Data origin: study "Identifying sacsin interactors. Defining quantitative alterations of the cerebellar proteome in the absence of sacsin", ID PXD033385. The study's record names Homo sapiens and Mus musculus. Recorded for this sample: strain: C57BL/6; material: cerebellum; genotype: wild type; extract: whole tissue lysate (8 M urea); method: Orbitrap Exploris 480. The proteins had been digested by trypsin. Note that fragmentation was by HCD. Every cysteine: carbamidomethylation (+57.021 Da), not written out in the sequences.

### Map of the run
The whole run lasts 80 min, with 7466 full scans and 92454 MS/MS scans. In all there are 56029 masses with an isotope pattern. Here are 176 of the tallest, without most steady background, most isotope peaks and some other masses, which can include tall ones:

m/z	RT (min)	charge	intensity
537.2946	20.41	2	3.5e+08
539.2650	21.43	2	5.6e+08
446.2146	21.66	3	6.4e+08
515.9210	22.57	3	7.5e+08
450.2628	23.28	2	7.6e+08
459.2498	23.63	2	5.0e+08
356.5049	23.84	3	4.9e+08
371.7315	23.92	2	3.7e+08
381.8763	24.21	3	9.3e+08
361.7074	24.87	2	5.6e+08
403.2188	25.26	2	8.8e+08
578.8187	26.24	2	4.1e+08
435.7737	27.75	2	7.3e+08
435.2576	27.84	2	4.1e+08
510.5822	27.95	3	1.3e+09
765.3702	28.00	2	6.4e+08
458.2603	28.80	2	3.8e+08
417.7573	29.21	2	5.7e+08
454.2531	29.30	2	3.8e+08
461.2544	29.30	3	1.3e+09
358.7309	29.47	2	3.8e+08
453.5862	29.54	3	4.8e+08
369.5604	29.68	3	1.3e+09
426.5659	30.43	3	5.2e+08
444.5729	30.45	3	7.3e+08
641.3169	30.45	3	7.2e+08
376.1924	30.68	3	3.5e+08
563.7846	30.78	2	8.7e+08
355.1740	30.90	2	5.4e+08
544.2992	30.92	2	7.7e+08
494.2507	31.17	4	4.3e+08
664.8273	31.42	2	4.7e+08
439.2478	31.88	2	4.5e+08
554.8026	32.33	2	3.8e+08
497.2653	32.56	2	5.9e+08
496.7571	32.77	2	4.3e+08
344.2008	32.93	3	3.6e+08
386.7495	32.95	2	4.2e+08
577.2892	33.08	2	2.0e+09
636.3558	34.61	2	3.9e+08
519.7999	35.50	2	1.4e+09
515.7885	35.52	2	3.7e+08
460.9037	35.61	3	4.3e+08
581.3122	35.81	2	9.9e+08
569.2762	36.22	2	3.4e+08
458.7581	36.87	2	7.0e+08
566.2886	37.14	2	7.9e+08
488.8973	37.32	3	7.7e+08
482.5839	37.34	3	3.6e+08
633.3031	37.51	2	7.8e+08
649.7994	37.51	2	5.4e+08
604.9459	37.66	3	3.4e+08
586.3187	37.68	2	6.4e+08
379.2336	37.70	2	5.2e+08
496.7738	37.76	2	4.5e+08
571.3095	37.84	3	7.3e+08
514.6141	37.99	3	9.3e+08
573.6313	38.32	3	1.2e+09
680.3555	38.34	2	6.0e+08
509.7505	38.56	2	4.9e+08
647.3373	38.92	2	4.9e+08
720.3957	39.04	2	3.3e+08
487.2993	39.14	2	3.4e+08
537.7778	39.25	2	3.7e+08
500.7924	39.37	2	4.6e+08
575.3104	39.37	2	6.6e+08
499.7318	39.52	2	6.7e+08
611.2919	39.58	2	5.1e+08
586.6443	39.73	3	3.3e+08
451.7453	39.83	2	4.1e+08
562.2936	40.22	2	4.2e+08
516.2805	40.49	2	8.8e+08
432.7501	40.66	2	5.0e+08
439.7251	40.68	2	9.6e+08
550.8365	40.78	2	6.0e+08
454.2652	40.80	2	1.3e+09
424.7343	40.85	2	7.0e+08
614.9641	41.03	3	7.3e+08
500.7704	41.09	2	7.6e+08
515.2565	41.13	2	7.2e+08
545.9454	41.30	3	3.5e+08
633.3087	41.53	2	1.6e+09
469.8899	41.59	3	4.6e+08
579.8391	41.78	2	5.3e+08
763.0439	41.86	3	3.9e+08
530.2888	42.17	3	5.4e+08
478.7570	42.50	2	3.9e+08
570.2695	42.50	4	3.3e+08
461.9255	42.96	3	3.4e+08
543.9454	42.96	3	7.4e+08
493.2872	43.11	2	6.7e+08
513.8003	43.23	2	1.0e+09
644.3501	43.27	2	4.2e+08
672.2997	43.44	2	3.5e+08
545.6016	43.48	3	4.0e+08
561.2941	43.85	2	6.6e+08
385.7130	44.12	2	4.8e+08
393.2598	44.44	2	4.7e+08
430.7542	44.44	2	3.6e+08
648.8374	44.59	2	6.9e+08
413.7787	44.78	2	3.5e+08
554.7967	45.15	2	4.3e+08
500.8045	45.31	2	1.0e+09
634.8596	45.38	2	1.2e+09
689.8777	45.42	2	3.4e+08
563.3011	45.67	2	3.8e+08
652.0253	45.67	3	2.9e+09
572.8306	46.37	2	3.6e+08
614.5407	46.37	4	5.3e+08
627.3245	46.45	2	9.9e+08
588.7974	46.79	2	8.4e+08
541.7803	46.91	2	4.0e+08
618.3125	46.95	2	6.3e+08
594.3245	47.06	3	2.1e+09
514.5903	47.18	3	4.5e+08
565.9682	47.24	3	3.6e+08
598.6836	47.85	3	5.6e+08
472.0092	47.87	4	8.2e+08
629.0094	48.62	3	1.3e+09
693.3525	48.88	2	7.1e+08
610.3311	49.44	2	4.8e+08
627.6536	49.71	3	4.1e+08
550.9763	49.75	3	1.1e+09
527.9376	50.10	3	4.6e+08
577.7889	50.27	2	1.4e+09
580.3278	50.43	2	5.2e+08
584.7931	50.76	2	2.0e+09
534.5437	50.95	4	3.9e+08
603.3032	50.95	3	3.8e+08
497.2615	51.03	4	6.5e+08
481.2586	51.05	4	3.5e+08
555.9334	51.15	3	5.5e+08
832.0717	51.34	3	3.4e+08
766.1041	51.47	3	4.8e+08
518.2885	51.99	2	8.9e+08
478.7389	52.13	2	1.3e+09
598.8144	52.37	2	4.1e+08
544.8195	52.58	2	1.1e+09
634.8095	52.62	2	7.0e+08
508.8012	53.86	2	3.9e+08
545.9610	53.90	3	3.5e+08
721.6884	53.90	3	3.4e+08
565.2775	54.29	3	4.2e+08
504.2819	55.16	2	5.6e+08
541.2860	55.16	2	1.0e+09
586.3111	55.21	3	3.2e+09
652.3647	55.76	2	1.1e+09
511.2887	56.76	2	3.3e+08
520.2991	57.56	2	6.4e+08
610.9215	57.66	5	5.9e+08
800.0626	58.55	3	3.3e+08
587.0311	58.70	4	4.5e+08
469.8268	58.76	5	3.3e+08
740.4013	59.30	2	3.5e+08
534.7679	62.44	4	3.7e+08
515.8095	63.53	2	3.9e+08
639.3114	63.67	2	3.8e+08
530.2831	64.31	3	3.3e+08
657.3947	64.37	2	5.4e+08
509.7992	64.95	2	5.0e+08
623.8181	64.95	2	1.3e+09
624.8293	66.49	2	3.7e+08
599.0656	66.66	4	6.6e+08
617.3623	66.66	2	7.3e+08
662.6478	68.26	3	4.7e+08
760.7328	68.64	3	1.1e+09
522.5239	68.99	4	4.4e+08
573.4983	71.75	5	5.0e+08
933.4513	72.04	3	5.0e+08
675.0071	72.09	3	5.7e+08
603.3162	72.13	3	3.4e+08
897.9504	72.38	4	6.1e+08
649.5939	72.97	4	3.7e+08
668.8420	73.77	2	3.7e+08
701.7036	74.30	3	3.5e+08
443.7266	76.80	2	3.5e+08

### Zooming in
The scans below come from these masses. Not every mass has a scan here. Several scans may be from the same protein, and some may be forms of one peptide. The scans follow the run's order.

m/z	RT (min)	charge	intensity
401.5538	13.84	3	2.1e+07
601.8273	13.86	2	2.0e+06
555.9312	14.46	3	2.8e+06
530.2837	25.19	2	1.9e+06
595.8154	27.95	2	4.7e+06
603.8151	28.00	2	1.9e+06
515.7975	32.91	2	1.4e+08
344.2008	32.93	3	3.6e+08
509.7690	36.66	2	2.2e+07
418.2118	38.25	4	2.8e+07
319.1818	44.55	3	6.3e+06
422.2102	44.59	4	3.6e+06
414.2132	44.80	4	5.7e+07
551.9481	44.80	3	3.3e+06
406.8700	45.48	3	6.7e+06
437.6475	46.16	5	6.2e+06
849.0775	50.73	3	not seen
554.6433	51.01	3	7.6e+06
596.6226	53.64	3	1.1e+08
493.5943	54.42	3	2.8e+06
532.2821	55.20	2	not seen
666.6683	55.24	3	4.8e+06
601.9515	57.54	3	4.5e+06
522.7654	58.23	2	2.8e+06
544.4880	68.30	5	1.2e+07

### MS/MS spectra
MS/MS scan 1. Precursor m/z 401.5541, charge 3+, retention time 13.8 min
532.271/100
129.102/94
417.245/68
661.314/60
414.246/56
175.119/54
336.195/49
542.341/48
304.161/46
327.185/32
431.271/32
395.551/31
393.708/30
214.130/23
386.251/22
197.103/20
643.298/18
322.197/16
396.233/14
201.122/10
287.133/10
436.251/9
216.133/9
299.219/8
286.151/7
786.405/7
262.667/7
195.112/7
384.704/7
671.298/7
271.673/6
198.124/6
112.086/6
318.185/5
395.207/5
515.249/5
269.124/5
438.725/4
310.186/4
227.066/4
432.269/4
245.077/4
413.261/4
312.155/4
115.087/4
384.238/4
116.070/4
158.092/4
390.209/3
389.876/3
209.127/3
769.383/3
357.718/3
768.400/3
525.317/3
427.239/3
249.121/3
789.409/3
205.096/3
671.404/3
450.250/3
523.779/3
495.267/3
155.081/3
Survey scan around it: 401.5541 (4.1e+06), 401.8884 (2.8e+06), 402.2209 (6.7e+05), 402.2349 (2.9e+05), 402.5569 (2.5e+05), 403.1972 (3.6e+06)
Peaks accounted for:
| m/z | ion |
|---|---|
| 532.271 | y4 |
| 417.245 | y3 |
| 661.314 | y5 |
| 414.246 | b4 |
| 175.119 | y1 |
| 336.195 | b6^2 |
| 542.341 | b5 |
| 304.161 | y2 |
| 395.551 | p-H2O^3 |
| 393.708 | b7^2 |
| 214.130 | b2 |
| 386.251 | a4 |
| 197.103 | b2-NH3 |
| 643.298 | y5-H2O |
| 396.233 | b4-H2O |
| 201.122 | LS internal |
| 287.133 | y2-NH3 |
| 216.133 | SK internal |
| 299.219 | a3 |
| 286.151 | y2-H2O |
| 786.405 | b7 |
| 262.667 | b5-H2O^2 |
| 384.704 | b7-H2O^2 |
| 271.673 | b5^2 |
| 198.124 | SK-H2O internal |
| 112.086 | imm. R-NH3 |
| 395.207 | y6^2 |
| 515.249 | y4-NH3 |
| 438.725 | y7^2 |
| 310.186 | b3-NH3 |
| 227.066 | ED-H2O internal |
| 245.077 | ED internal |
| 158.092 | y1-NH3 |
| 209.127 | y3^2 |
| 769.383 | b7-NH3 |
| 768.400 | b7-H2O |
| 525.317 | b5-NH3 |
| 789.409 | y6 |
| 450.250 | b8^2 |
| 495.267 | y8^2 |
Candidate peptides:
1. GRLSKEDIER (prob. 0.99)

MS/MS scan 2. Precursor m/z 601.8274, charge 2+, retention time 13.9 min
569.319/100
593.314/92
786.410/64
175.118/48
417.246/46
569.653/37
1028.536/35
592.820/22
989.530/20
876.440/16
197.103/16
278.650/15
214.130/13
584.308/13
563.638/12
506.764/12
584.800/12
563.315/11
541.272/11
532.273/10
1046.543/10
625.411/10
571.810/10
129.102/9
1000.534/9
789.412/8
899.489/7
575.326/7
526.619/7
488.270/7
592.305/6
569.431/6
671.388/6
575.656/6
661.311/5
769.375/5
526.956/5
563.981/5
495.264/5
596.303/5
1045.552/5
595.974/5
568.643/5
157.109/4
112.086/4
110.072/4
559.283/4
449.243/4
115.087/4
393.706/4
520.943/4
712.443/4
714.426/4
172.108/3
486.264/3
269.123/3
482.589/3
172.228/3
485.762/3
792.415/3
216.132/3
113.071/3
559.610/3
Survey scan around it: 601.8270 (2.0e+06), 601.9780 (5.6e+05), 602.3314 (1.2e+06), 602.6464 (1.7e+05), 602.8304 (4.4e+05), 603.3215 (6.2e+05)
The same neutral mass as scan 1, in a different charge state and at about the same time. The peaks in common include scan 1's b7, b7^2, y1, y3, y4, y5, y6 and y8^2.
Peaks accounted for:
| m/z | ion |
|---|---|
| 593.314 | p-NH3^2 |
| 786.410 | b7 |
| 175.118 | y1 |
| 417.246 | y3 |
| 1028.536 | b9 |
| 592.820 | p-H2O^2 |
| 989.530 | y8 |
| 876.440 | y7 |
| 197.103 | b2-NH3 |
| 214.130 | b2 |
| 532.273 | y4 |
| 1000.534 | a9 |
| 789.412 | y6 |
| 899.489 | b8 |
| 671.388 | b6 |
| 661.311 | y5 |
| 769.375 | b7-NH3 |
| 495.264 | y8^2 |
| 157.109 | y1-H2O |
| 112.086 | imm. R-NH3 |
| 393.706 | b7^2 |
| 486.264 | y8-H2O^2 |
| 216.132 | SK internal |
Candidate peptides:
1. GRLSKEDIER (prob. 0.99)

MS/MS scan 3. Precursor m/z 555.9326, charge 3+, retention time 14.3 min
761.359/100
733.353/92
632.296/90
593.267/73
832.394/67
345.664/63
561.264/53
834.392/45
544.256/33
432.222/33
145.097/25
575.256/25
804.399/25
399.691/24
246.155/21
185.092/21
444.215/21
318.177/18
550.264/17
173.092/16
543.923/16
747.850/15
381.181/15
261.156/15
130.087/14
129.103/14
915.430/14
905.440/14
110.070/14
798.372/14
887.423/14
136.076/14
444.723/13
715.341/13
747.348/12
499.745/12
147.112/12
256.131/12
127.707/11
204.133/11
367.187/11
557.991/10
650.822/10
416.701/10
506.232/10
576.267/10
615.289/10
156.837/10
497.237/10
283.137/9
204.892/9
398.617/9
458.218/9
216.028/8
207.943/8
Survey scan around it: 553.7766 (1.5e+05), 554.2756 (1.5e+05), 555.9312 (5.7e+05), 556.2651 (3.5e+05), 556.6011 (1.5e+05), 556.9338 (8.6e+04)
Peaks accounted for:
| m/z | ion |
|---|---|
| 761.359 | b7 |
| 733.353 | y8 |
| 632.296 | y7 |
| 593.267 | b5 |
| 832.394 | b8 |
| 345.664 | b6^2 |
| 561.264 | y6 |
| 834.392 | y9 |
| 544.256 | b11-H2O^2 |
| 432.222 | y5 |
| 145.097 | AT-CO internal |
| 575.256 | b5-H2O |
| 804.399 | a8 |
| 185.092 | SP internal |
| 444.215 | y10-H2O^2 |
| 318.177 | y4 |
| 550.264 | p-NH3^3 |
| 173.092 | AT internal |
| 381.181 | b7^2 |
| 261.156 | y3 |
| 130.087 | y1-NH3 |
| 129.103 | y1-H2O |
| 915.430 | b9-H2O |
| 905.440 | y10 |
| 887.423 | y10-H2O |
| 136.076 | imm. Y |
| 715.341 | y8-H2O |
| 147.112 | y1 |
| 256.131 | SPA internal |
| 204.133 | y2 |
| 416.701 | b8^2 |
| 506.232 | b4 |
| 458.218 | b9-H2O^2 |
Candidate peptides:
1. GREYSPAATTAENGGGK (prob. 0.99)

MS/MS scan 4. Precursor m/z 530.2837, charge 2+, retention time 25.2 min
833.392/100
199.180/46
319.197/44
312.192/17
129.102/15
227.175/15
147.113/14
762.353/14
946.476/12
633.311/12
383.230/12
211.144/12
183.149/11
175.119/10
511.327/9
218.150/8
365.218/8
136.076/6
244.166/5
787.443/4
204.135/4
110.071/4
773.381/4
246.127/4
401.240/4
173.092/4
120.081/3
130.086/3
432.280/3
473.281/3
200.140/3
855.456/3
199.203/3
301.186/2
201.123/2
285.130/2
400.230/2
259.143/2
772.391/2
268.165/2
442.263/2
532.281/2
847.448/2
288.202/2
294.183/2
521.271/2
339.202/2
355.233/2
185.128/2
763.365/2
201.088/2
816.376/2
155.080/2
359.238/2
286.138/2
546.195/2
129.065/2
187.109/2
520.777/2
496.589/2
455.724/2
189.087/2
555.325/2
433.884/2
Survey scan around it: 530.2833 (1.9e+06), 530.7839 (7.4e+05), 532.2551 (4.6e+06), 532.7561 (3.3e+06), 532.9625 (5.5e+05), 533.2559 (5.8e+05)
Peaks accounted for:
| m/z | ion |
|---|---|
| 833.392 | y7 |
| 199.180 | a2 |
| 227.175 | b2 |
| 762.353 | y6 |
| 946.476 | y8 |
| 633.311 | y5 |
| 175.119 | y1 |
| 173.092 | AE-CO internal |
| 473.281 | y4 |
| 288.202 | y2 |
| 185.128 | IA internal |
| 201.088 | AE internal |
| 359.238 | y3 |
Candidate peptides:
1. IIAECNAIR (prob. 0.99)

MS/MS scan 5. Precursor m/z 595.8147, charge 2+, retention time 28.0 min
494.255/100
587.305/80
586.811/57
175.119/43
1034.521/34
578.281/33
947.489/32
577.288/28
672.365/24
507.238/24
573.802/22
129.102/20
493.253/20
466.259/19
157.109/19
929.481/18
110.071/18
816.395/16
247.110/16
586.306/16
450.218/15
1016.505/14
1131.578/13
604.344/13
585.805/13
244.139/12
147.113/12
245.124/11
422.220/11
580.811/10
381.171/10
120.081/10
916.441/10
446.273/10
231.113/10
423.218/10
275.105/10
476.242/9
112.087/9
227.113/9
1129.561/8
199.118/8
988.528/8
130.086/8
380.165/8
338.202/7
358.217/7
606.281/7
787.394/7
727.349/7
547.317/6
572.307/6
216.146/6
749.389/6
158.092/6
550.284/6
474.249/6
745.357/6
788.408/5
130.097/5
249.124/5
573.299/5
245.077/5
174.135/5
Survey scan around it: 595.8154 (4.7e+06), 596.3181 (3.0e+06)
Peaks accounted for:
| m/z | ion |
|---|---|
| 587.305 | p-NH3^2 |
| 586.811 | p-H2O^2 |
| 175.119 | y1 |
| 1034.521 | y9 |
| 947.489 | y8 |
| 157.109 | y1-H2O |
| 929.481 | b8 |
| 816.395 | b7 |
| 1016.505 | b9 |
| 244.139 | b2 |
| 245.124 | y2-NH3 |
| 446.273 | y4 |
| 112.087 | imm. R-NH3 |
| 227.113 | b2-NH3 |
| 727.349 | b6-H2O |
| 547.317 | y5 |
| 216.146 | a2 |
| 749.389 | y6 |
| 158.092 | y1-NH3 |
| 474.249 | y8^2 |
| 745.357 | b6 |
Candidate peptides:
1. RSPTW(+15.99)TALSR (prob. 0.75)

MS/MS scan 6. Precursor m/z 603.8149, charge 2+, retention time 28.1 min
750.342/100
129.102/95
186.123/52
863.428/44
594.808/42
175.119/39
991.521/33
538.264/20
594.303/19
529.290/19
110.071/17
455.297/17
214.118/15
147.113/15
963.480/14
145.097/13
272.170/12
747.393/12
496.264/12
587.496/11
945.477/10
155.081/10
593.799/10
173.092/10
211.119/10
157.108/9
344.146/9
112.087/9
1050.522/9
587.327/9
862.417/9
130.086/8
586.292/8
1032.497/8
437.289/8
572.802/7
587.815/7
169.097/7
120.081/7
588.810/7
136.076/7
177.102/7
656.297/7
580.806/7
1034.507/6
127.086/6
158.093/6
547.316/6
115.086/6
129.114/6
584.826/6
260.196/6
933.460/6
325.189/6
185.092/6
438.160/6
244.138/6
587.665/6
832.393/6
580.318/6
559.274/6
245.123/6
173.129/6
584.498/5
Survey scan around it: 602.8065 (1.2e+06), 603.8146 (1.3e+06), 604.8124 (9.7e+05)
Peaks accounted for:
| m/z | ion |
|---|---|
| 594.808 | p-H2O^2 |
| 175.119 | y1 |
| 963.480 | y8 |
| 747.393 | y6-H2O |
| 945.477 | b8 |
| 157.108 | y1-H2O |
| 112.087 | imm. R-NH3 |
| 1050.522 | y9 |
| 1032.497 | b9 |
| 158.093 | y1-NH3 |
| 547.316 | y5 |
| 129.114 | a1 |
| 244.138 | b2 |
| 832.393 | b7 |
| 245.123 | y2-NH3 |
Candidate peptides:
1. RSPTW(+31.99)TALSR (prob. 0.85)

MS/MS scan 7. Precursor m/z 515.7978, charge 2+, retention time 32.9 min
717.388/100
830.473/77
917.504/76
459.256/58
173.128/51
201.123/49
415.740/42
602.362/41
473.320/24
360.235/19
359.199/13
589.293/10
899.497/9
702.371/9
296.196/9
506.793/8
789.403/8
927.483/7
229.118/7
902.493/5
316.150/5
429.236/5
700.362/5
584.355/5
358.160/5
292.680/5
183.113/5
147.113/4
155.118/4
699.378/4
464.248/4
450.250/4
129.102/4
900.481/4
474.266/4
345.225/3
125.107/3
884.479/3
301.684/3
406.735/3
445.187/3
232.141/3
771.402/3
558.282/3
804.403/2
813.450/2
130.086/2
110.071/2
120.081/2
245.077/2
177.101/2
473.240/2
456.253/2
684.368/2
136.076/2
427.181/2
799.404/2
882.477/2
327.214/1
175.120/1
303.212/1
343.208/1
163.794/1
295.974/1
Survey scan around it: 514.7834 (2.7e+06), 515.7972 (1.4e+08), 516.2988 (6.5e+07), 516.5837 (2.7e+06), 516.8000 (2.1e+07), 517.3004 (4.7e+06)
Peaks accounted for:
| m/z | ion |
|---|---|
| 717.388 | y6 |
| 830.473 | y7 |
| 917.504 | y8 |
| 459.256 | y8^2 |
| 173.128 | a2 |
| 201.123 | b2 |
| 415.740 | y7^2 |
| 602.362 | y5 |
| 473.320 | y4 |
| 360.235 | y3 |
| 359.199 | y6^2 |
| 899.497 | y8-H2O |
| 296.196 | b3-H2O |
| 506.793 | p-H2O^2 |
| 229.118 | LD internal |
| 316.150 | SLD internal |
| 429.236 | b4 |
| 700.362 | y6-NH3 |
| 584.355 | y5-H2O |
| 358.160 | LDE internal |
| 292.680 | y5-H2O^2 |
| 183.113 | b2-H2O |
| 147.113 | y1 |
| 699.378 | y6-H2O |
| 450.250 | y8-H2O^2 |
| 129.102 | y1-H2O |
| 900.481 | y8-NH3 |
| 884.479 | b8 |
| 301.684 | y5^2 |
| 406.735 | y7-H2O^2 |
| 558.282 | b5 |
| 813.450 | y7-NH3 |
| 130.086 | y1-NH3 |
| 245.077 | DE internal |
| 456.253 | ELGR internal |
| 327.214 | LGR internal |
| 303.212 | y2 |
| 343.208 | y3-NH3 |
Candidate peptides:
1. LSLDELGRK (prob. 0.99)

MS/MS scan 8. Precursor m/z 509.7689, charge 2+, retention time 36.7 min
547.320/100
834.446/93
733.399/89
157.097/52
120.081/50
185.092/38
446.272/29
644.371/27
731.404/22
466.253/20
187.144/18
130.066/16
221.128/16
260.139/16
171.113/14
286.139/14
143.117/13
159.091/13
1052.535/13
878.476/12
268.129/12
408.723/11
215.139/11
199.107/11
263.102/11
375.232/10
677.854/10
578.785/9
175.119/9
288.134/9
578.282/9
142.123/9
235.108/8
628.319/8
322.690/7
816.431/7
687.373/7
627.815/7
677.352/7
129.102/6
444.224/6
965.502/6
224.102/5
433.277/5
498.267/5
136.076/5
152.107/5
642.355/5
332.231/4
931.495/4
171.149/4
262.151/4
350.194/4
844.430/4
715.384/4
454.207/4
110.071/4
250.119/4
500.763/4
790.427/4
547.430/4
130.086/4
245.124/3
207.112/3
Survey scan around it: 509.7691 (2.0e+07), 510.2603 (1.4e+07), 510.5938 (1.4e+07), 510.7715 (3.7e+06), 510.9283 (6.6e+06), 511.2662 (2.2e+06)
Peaks accounted for:
| m/z | ion |
|---|---|
| 547.320 | y5 |
| 834.446 | y7 |
| 733.399 | y6 |
| 157.097 | a2 |
| 185.092 | b2 |
| 446.272 | y4 |
| 466.253 | y8^2 |
| 260.139 | TW-CO internal |
| 171.113 | PT-CO internal |
| 286.139 | b3 |
| 159.091 | imm. W |
| 268.129 | b3-H2O |
| 408.723 | y7-H2O^2 |
| 199.107 | PT internal |
| 375.232 | y3 |
| 175.119 | y1 |
| 288.134 | TW internal |
| 816.431 | y7-H2O |
| 931.495 | y8 |
| 262.151 | y2 |
| 715.384 | y6-H2O |
| 454.207 | b4-H2O |
| 500.763 | p-H2O^2 |
| 245.124 | y2-NH3 |
Candidate peptides:
1. SPTWTALSR (prob. 0.99)
Another precursor seems to contribute: LTFDSSFSPNTGKK (3+), giving b2 215.139, y3 332.231, y4 433.277, y6 644.371, y7 731.404, y8 878.476, y9 965.502, y10 1052.535

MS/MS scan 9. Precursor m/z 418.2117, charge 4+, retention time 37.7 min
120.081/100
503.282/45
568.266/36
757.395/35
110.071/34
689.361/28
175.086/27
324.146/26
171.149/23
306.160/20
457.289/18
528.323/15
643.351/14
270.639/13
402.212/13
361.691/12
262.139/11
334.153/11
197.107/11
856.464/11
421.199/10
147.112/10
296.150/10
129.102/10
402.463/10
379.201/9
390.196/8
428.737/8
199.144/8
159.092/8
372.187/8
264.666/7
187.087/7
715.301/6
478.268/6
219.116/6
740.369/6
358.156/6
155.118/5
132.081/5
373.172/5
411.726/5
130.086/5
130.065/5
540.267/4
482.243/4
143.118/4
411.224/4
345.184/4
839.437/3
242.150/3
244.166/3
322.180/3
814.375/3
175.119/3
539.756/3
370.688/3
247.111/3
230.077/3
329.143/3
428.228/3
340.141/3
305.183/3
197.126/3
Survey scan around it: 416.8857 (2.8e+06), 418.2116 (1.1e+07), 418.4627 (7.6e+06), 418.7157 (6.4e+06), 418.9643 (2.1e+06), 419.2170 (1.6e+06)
Peaks accounted for:
| m/z | ion |
|---|---|
| 120.081 | imm. F |
| 568.266 | b4 |
| 757.395 | y7 |
| 110.071 | imm. H |
| 324.146 | b2 |
| 171.149 | VV-CO internal |
| 457.289 | y4 |
| 528.323 | y5 |
| 643.351 | y6 |
| 402.212 | p-CH4SO^4 |
| 856.464 | y8 |
| 421.199 | b3 |
| 147.112 | y1 |
| 296.150 | a2 |
| 129.102 | y1-H2O |
| 402.463 | p-CH4SO^4 13C |
| 379.201 | y7^2 |
| 428.737 | y8^2 |
| 199.144 | VV internal |
| 159.092 | imm. W |
| 264.666 | y5^2 |
| 715.301 | b5 |
| 478.268 | y9^2 |
| 219.116 | M(+15.99)V-CO internal |
| 740.369 | y7-NH3 |
| 358.156 | b5^2 |
| 130.086 | y1-NH3 |
| 839.437 | y8-NH3 |
| 244.166 | y2 |
| 322.180 | y6^2 |
| 814.375 | b6 |
| 370.688 | y7-NH3^2 |
| 247.111 | M(+15.99)V internal |
| 230.077 | ND internal |
| 329.143 | VND internal |
Candidate peptides:
1. HWPFM(+15.99)VVNDAGRPK (prob. 0.99)

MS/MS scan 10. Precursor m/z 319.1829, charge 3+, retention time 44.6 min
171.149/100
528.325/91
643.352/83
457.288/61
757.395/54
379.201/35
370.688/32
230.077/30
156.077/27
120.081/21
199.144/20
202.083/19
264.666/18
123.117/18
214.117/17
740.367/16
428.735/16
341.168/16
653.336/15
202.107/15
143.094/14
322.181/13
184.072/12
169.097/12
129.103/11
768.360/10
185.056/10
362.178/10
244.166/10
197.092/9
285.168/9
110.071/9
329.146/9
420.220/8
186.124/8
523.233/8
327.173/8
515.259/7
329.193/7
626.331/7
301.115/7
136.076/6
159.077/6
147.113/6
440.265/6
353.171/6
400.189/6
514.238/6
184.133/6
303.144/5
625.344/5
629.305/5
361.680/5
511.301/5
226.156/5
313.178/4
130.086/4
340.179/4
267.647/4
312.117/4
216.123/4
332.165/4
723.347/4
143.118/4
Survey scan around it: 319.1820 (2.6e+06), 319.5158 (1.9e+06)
Against scan 9, the neutral mass is about 714.29 Da lighter. The peaks in common include that scan's y4, y5, y5^2, y6, y6^2, y7, y7^2 and y8^2.
Peaks accounted for:
| m/z | ion |
|---|---|
| 171.149 | a2 |
| 528.325 | y5 |
| 643.352 | y6 |
| 457.288 | y4 |
| 757.395 | y7 |
| 379.201 | y7^2 |
| 370.688 | y7-NH3^2 |
| 230.077 | ND internal |
| 199.144 | b2 |
| 202.083 | ND-CO internal |
| 264.666 | y5^2 |
| 214.117 | VN internal |
| 740.367 | y7-NH3 |
| 428.735 | y8^2 |
| 322.181 | y6^2 |
| 129.103 | y1-H2O |
| 244.166 | y2 |
| 285.168 | AGR internal |
| 329.146 | VND internal |
| 420.220 | y8-NH3^2 |
| 186.124 | VN-CO internal |
| 626.331 | y6-NH3 |
| 301.115 | NDA internal |
| 147.113 | y1 |
| 440.265 | y4-NH3 |
| 625.344 | y6-H2O |
| 511.301 | y5-NH3 |
| 226.156 | y2-H2O |
| 313.178 | p-H2O^3 |
| 130.086 | y1-NH3 |
Candidate peptides:
1. VVNDAGRPK (prob. 0.99)

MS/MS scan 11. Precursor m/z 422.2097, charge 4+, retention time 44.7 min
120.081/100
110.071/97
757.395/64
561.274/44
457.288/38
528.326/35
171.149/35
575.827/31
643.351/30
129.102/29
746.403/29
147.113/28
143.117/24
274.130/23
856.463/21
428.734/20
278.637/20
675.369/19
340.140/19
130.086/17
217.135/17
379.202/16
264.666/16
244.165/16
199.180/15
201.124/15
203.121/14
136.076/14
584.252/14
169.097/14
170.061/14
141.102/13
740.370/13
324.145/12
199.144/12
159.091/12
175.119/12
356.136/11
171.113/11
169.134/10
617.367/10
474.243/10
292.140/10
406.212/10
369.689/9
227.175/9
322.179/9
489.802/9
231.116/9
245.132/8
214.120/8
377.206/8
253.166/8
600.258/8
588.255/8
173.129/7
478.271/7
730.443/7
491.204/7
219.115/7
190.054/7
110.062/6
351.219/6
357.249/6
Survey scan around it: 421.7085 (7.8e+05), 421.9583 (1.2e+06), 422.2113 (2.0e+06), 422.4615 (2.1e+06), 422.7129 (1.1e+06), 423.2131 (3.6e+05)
Peaks accounted for:
| m/z | ion |
|---|---|
| 120.081 | imm. F |
| 110.071 | imm. H |
| 757.395 | y7 |
| 457.288 | y4 |
| 528.326 | y5 |
| 171.149 | VV-CO internal |
| 643.351 | y6 |
| 129.102 | y1-H2O |
| 147.113 | y1 |
| 856.463 | y8 |
| 428.734 | y8^2 |
| 340.140 | b2 |
| 130.086 | y1-NH3 |
| 379.202 | y7^2 |
| 264.666 | y5^2 |
| 244.165 | y2 |
| 740.370 | y7-NH3 |
| 199.144 | VV internal |
| 159.091 | imm. W |
| 406.212 | p-CH4SO^4 |
| 322.179 | y6^2 |
| 214.120 | VN internal |
| 478.271 | y9^2 |
Candidate peptides:
1. HW(+15.99)PFM(+15.99)VVNDAGRPK (prob. 0.30)
2. HW(+15.99)P(+15.99)FMVVNDAGRPK (prob. 0.15)
3. H(+15.99)WPFM(+15.99)VVNDAGRPK (prob. 0.10)
4. HWP(+15.99)FM(+15.99)VVNDAGRPK (prob. 0.10)
The site of the modification is ambiguous.

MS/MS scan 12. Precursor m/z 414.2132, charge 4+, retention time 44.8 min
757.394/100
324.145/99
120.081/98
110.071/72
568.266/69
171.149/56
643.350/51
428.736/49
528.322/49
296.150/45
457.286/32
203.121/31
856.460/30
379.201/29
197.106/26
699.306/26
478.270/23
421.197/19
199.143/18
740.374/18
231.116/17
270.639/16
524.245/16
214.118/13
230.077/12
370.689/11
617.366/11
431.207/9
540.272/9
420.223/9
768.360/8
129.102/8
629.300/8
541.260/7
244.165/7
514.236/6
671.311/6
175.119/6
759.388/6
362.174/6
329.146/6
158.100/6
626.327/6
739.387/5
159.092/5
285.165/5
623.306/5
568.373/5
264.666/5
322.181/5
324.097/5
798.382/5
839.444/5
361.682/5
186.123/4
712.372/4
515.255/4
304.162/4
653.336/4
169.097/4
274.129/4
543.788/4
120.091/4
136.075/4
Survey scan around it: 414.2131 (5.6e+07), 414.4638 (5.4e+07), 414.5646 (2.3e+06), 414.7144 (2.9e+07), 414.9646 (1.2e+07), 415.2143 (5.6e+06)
Relative to scan 9, the neutral mass is about 15.99 Da lighter. Recurring here: that scan's y5^2, y6, y6^2, y7, y7^2, y8, y8^2 and y9^2. Shifted by that mass: scan 9's b5 to 699.306, b6 to 798.382.
Peaks accounted for:
| m/z | ion |
|---|---|
| 757.394 | y7 |
| 324.145 | b2 |
| 120.081 | imm. F |
| 110.071 | imm. H |
| 568.266 | b4 |
| 171.149 | VV-CO internal |
| 643.350 | y6 |
| 428.736 | y8^2 |
| 528.322 | y5 |
| 296.150 | a2 |
| 457.286 | y4 |
| 203.121 | MV-CO internal |
| 856.460 | y8 |
| 379.201 | y7^2 |
| 699.306 | b5 |
| 478.270 | y9^2 |
| 421.197 | b3 |
| 199.143 | VV internal |
| 740.374 | y7-NH3 |
| 231.116 | MV internal |
| 214.118 | VN internal |
| 230.077 | ND internal |
| 370.689 | y7-NH3^2 |
| 431.207 | WPF internal |
| 540.272 | a4 |
| 420.223 | y8-NH3^2 |
| 129.102 | y1-H2O |
| 244.165 | y2 |
| 671.311 | a5 |
| 329.146 | VND internal |
| 626.327 | y6-NH3 |
| 739.387 | y7-H2O |
| 159.092 | imm. W |
| 285.165 | AGR internal |
| 264.666 | y5^2 |
| 322.181 | y6^2 |
| 798.382 | b6 |
| 839.444 | y8-NH3 |
| 186.123 | VN-CO internal |
| 543.788 | y10^2 |
Candidate peptides:
1. HWPFMVVNDAGRPK (prob. 0.99)

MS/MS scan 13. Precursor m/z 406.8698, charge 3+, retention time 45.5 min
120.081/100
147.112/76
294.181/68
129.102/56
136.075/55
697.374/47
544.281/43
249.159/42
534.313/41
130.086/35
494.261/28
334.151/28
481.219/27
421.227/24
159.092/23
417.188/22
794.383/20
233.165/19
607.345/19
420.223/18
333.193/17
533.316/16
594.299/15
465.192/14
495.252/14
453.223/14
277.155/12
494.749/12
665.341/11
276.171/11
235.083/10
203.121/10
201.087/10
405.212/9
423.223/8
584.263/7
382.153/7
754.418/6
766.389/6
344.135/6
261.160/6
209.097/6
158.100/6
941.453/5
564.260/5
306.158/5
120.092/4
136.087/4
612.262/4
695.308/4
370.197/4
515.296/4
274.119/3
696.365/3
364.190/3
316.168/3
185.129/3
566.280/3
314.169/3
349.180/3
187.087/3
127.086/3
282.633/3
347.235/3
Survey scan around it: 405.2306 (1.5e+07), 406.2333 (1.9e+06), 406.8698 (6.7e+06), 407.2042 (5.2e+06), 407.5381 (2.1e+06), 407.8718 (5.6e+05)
Peaks accounted for:
| m/z | ion |
|---|---|
| 120.081 | imm. F |
| 147.112 | y1 |
| 294.181 | y2 |
| 129.102 | y1-H2O |
| 544.281 | y9^2 |
| 130.086 | y1-NH3 |
| 494.261 | y4 |
| 334.151 | VN(-17.03)H internal |
| 481.219 | VN(-17.03)HF internal |
| 233.165 | FI-CO internal |
| 607.345 | y5 |
| 465.192 | b4 |
| 495.252 | y8^2 13C |
| 277.155 | y2-NH3 |
| 494.749 | y8^2 |
| 276.171 | y2-H2O |
| 235.083 | N(-17.03)H internal |
| 203.121 | a2 |
| 201.087 | AE internal |
| 405.212 | y3-H2O |
| 423.223 | y3 |
| 584.263 | a5 |
| 382.153 | N(-17.03)HF internal |
| 754.418 | y6 |
| 261.160 | FI internal |
| 612.262 | b5 |
| 185.129 | IA internal |
| 314.169 | IAE internal |
Candidate peptides:
1. MVN(-17.03)HFIAEFK (prob. 0.75)

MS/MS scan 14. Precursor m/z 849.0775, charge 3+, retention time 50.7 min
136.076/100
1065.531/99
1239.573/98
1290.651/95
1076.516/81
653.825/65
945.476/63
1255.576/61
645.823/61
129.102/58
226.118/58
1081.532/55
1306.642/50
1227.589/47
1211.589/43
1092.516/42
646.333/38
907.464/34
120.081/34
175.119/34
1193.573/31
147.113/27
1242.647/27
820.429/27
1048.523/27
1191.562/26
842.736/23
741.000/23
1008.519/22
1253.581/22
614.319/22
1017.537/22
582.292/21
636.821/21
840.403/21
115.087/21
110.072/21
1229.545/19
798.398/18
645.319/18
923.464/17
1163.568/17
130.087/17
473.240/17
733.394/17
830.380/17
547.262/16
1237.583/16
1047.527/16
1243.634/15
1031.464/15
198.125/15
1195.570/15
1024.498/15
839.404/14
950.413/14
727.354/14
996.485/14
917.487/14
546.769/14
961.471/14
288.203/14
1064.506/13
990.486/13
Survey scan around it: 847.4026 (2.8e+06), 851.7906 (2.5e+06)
Peaks accounted for: none made
Candidate peptides: not identified

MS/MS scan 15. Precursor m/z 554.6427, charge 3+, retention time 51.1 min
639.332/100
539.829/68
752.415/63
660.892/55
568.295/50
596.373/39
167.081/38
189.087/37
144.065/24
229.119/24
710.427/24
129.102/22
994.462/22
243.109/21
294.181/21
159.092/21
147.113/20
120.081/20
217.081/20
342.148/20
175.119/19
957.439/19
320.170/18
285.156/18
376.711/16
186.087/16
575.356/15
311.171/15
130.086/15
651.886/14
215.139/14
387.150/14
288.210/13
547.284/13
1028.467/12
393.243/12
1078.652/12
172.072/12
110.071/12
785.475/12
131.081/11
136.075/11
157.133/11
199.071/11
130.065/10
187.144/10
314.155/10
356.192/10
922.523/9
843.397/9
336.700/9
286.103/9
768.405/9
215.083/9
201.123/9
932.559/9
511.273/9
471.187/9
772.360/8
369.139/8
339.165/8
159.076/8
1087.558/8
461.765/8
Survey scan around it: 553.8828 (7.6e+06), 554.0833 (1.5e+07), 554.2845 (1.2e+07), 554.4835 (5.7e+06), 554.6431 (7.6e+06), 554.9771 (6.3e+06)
Peaks accounted for:
| m/z | ion |
|---|---|
| 539.829 | y9^2 |
| 660.892 | y11^2 |
| 596.373 | y10^2 |
| 710.427 | y12^2 |
| 129.102 | y1-H2O |
| 294.181 | y2 |
| 147.113 | y1 |
| 120.081 | imm. F |
| 342.148 | b3 |
| 575.356 | y5 |
| 130.086 | y1-NH3 |
| 651.886 | y11-H2O^2 |
| 1078.652 | y9 |
| 110.071 | imm. H |
| 314.155 | a3 |
| 215.083 | a2 |
| 471.187 | b4 |
Candidate peptides:
1. (-18.01)-EMVELPLRHPALFK (prob. 0.75)

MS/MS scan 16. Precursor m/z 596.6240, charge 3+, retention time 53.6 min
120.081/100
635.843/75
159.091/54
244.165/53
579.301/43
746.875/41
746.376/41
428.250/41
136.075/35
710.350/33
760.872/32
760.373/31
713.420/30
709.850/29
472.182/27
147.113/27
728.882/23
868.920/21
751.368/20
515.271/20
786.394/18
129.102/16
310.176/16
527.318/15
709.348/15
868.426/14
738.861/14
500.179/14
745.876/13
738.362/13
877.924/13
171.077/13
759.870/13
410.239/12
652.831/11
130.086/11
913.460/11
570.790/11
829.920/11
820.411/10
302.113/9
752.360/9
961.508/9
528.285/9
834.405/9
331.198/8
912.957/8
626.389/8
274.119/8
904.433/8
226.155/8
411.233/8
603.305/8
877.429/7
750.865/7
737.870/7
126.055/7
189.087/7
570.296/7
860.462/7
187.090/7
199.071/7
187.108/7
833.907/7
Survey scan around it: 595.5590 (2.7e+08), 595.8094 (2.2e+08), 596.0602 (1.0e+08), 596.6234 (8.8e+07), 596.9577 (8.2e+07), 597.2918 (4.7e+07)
Peaks accounted for:
| m/z | ion |
|---|---|
| 635.843 | y10^2 |
| 159.091 | imm. W |
| 579.301 | y9^2 |
| 136.075 | imm. Y |
| 147.113 | y1 |
| 728.882 | y11^2 |
| 515.271 | y8^2 |
| 786.394 | y12^2 |
| 129.102 | y1-H2O |
| 310.176 | y2 |
| 500.179 | b4-H2O |
| 130.086 | y1-NH3 |
| 570.790 | y9-NH3^2 |
| 189.087 | a2 |
| 570.296 | y9-H2O^2 |
| 199.071 | b2-H2O |
Candidate peptides:
1. ESDWLQYRDLATYK (prob. 0.99)

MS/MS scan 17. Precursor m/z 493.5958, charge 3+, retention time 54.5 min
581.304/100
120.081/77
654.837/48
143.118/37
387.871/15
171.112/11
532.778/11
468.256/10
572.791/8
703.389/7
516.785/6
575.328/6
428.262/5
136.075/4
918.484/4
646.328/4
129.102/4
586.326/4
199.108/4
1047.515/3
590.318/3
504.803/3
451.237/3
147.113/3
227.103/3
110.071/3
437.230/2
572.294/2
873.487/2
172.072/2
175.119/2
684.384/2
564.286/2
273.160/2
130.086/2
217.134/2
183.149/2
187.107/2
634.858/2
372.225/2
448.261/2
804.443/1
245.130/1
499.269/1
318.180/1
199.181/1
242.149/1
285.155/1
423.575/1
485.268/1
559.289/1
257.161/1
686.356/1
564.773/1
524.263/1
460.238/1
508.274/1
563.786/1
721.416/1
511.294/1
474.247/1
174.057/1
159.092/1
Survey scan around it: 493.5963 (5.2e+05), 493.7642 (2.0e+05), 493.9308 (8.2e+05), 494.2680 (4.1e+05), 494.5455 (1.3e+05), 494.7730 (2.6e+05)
Peaks accounted for:
| m/z | ion |
|---|---|
| 581.304 | y9^2 |
| 120.081 | imm. F |
| 654.837 | y10^2 |
| 143.118 | a2 |
| 387.871 | y9^3 |
| 171.112 | b2 |
| 532.778 | y8^2 |
| 468.256 | y7^2 |
| 572.791 | y9-NH3^2 |
| 918.484 | y7-NH3 |
| 646.328 | y10-NH3^2 |
| 199.108 | PE-CO internal |
| 1047.515 | y8-NH3 |
| 227.103 | PE internal |
| 572.294 | y9-H2O^2 |
| 217.134 | FP-CO internal |
| 804.443 | y6-NH3 |
| 245.130 | FP internal |
| 318.180 | b3 |
| 524.263 | y8-NH3^2 |
Candidate peptides:
1. GLFPENFTRRLE (prob. 0.90)

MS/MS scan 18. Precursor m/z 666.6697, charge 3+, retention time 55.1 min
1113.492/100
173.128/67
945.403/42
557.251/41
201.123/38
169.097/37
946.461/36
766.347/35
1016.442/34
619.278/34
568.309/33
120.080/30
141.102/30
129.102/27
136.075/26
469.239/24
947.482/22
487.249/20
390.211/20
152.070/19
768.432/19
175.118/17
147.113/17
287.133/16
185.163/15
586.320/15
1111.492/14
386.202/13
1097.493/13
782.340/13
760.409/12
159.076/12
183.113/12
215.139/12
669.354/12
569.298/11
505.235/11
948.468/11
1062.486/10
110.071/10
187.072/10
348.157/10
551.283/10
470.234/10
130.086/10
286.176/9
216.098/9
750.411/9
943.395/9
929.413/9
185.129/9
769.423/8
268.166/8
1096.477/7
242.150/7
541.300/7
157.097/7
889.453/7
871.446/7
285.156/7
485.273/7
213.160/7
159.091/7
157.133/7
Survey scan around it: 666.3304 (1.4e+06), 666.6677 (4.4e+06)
Peaks accounted for: none made
Candidate peptides: unknown

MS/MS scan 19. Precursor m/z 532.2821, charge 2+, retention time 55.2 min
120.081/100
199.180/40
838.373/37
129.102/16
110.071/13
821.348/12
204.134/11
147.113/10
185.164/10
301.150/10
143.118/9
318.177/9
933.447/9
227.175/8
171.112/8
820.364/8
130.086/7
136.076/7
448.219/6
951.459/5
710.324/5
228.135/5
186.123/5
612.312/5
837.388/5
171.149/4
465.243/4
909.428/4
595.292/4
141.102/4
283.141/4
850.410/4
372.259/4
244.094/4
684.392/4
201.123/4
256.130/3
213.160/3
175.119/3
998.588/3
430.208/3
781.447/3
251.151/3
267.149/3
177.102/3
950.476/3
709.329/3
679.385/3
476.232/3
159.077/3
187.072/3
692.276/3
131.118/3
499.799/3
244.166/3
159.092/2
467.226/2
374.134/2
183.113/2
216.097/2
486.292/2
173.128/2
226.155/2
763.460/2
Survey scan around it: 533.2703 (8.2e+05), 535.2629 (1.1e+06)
Peaks accounted for:
| m/z | ion |
|---|---|
| 120.081 | imm. F |
| 199.180 | a2 |
| 129.102 | y1-H2O |
| 204.134 | y2 |
| 147.113 | y1 |
| 301.150 | y3-NH3 |
| 318.177 | y3 |
| 933.447 | y8-NH3 |
| 227.175 | b2 |
| 820.364 | y7-NH3 |
| 130.086 | y1-NH3 |
| 448.219 | y4-NH3 |
| 186.123 | y2-H2O |
| 612.312 | y5 |
| 837.388 | y7 |
| 465.243 | y4 |
| 595.292 | y5-NH3 |
| 950.476 | y8 |
| 709.329 | y6 |
| 467.226 | y8-NH3^2 |
Candidate peptides:
1. LLQD(-18.01)FFNGK (prob. 0.90)

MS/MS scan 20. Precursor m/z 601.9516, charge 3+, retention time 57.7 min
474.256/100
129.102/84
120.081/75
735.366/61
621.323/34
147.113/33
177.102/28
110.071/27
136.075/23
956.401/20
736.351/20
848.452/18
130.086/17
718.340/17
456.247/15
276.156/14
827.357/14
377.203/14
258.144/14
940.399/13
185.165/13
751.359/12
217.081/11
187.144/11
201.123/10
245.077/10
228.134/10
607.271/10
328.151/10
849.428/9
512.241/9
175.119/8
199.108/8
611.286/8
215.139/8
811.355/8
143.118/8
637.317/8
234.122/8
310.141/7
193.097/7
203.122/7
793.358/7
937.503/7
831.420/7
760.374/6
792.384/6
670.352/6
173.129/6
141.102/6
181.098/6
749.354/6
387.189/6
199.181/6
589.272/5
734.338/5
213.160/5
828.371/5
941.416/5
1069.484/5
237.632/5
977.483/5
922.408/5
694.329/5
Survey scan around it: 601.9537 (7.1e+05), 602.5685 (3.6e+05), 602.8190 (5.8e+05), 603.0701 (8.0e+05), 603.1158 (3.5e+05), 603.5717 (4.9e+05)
Peaks accounted for: none made
Candidate peptides: unassigned

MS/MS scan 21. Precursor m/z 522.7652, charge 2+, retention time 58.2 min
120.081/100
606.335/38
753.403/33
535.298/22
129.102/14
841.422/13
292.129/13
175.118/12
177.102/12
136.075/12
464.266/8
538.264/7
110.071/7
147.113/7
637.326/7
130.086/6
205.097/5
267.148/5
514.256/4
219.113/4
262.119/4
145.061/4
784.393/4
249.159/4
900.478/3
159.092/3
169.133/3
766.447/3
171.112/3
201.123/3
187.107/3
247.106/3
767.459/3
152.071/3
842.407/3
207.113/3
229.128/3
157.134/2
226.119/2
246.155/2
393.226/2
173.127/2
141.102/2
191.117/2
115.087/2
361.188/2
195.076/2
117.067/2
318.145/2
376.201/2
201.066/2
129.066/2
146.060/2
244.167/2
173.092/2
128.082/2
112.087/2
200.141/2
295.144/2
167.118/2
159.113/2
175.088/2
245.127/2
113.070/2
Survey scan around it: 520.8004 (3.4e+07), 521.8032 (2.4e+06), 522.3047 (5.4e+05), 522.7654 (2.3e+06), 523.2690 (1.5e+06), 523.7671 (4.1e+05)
Peaks accounted for:
| m/z | ion |
|---|---|
| 120.081 | imm. F |
| 606.335 | y6 |
| 753.403 | y7 |
| 535.298 | y5 |
| 292.129 | b3 |
| 175.118 | y1 |
| 177.102 | GF-CO internal |
| 464.266 | y4 |
| 205.097 | GF internal |
| 267.148 | FF-CO internal |
| 514.256 | p-NH3^2 |
| 219.113 | FA internal |
| 145.061 | b2 |
| 900.478 | y8 |
| 229.128 | y2-NH3 |
| 246.155 | y2 |
| 393.226 | y3 |
| 191.117 | FA-CO internal |
| 361.188 | FAAA internal |
| 117.067 | a2 |
| 376.201 | y3-NH3 |
| 112.087 | imm. R-NH3 |
| 295.144 | FF internal |
Candidate peptides:
1. SGFFAAAFAR (prob. 0.99)

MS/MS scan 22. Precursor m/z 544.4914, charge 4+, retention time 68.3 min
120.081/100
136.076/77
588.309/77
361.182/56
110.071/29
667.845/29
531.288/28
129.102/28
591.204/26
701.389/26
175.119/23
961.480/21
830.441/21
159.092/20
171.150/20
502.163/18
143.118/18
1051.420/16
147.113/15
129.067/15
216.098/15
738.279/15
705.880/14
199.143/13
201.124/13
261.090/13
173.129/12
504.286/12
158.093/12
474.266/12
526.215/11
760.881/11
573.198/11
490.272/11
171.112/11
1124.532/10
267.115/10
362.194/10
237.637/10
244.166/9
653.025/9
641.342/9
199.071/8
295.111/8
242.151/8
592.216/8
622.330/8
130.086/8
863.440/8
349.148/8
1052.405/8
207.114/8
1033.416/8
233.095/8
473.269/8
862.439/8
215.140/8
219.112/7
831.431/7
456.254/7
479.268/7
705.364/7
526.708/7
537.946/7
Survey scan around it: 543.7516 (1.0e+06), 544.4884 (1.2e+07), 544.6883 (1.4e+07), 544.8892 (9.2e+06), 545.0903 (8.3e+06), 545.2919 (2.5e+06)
Peaks accounted for:
| m/z | ion |
|---|---|
| 120.081 | imm. F |
| 136.076 | imm. Y |
| 588.309 | y6 |
| 361.182 | y3 |
| 531.288 | y5 |
| 591.204 | b5 |
| 701.389 | y7 |
| 175.119 | y1 |
| 961.480 | y9 |
| 830.441 | y8 |
| 502.163 | b4-H2O |
| 143.118 | LG-CO internal |
| 1051.420 | b9 |
| 738.279 | b6 |
| 261.090 | ME internal |
| 158.093 | y1-NH3 |
| 474.266 | y4 |
| 573.198 | b5-H2O |
| 171.112 | LG internal |
| 1124.532 | y10 |
| 267.115 | YM-CO internal |
| 237.637 | y4^2 |
| 295.111 | YM internal |
| 349.148 | NAY internal |
| 1033.416 | b9-H2O |
| 233.095 | ME-CO internal |
| 219.112 | AF internal |
| 456.254 | y4-H2O |
Candidate peptides:
1. EM(+15.99)QDAFQNAYMELGGLGER (prob. 0.99)

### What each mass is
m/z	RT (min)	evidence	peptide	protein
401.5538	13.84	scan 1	GRLSKEDIER	Hspa8
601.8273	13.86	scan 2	GRLSKEDIER	Hspa8
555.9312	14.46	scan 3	GREYSPAATTAENGGGK	Atp1a2
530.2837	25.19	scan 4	IIAECNAIR	Ctnna3
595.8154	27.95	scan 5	RSPTW(+15.99)TALSR (uncertain)	Atp1a2, if the peptide is right
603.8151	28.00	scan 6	RSPTW(+31.99)TALSR	Atp1a2
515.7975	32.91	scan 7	LSLDELGRK	Atp1a2
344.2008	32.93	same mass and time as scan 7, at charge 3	LSLDELGRK	Atp1a2
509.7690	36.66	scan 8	SPTWTALSR	Atp1a2
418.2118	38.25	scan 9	HWPFM(+15.99)VVNDAGRPK	Hspa8
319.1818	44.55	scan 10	VVNDAGRPK	Hspa8
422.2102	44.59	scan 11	HW(+15.99)PFM(+15.99)VVNDAGRPK (only a guess)	Hspa8, if the peptide is right
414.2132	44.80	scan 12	HWPFMVVNDAGRPK	Hspa8
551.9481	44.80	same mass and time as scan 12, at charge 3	HWPFMVVNDAGRPK	Hspa8
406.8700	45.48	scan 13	MVN(-17.03)HFIAEFK (uncertain)	Hspa8, if the peptide is right
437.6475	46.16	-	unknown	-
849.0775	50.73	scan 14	unknown	-
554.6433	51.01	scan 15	(-18.01)-EMVELPLRHPALFK (uncertain)	Vcp, if the peptide is right
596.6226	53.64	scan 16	ESDWLQYRDLATYK	Amph
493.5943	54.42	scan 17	GLFPENFTRRLE	Amph
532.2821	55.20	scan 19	LLQD(-18.01)FFNGK	Hspa8 (or a close relative)
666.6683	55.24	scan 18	unknown	-
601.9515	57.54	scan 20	unknown	-
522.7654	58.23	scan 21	SGFFAAAFAR	Tbcc
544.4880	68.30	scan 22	EM(+15.99)QDAFQNAYMELGGLGER	Atp1a2

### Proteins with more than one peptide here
- Scans 1, 2, 9, 10, 12 and 19: 4 peptides of Heat shock cognate 71 kDa protein (Hspa8, P63017). These scans cover residues 89-102, 349-357 and 508-517 of its 646 residues. 1 of the peptides could also come from a close relative. Scans 11 and 13 may belong here too.
- Scans 3, 6, 7, 8 and 22: 5 peptides of Sodium/potassium-transporting ATPase subunit alpha-2 (Atp1a2, Q6PIE5). These scans cover residues 6-22, 44-52, 412-421 and 530-548 of its 1020 residues. Scan 5 may belong here too.
- Scans 16 and 17: 2 peptides of Amphiphysin (Amph, Q7TQF7). These scans cover residues 661-686 of its 686 residues.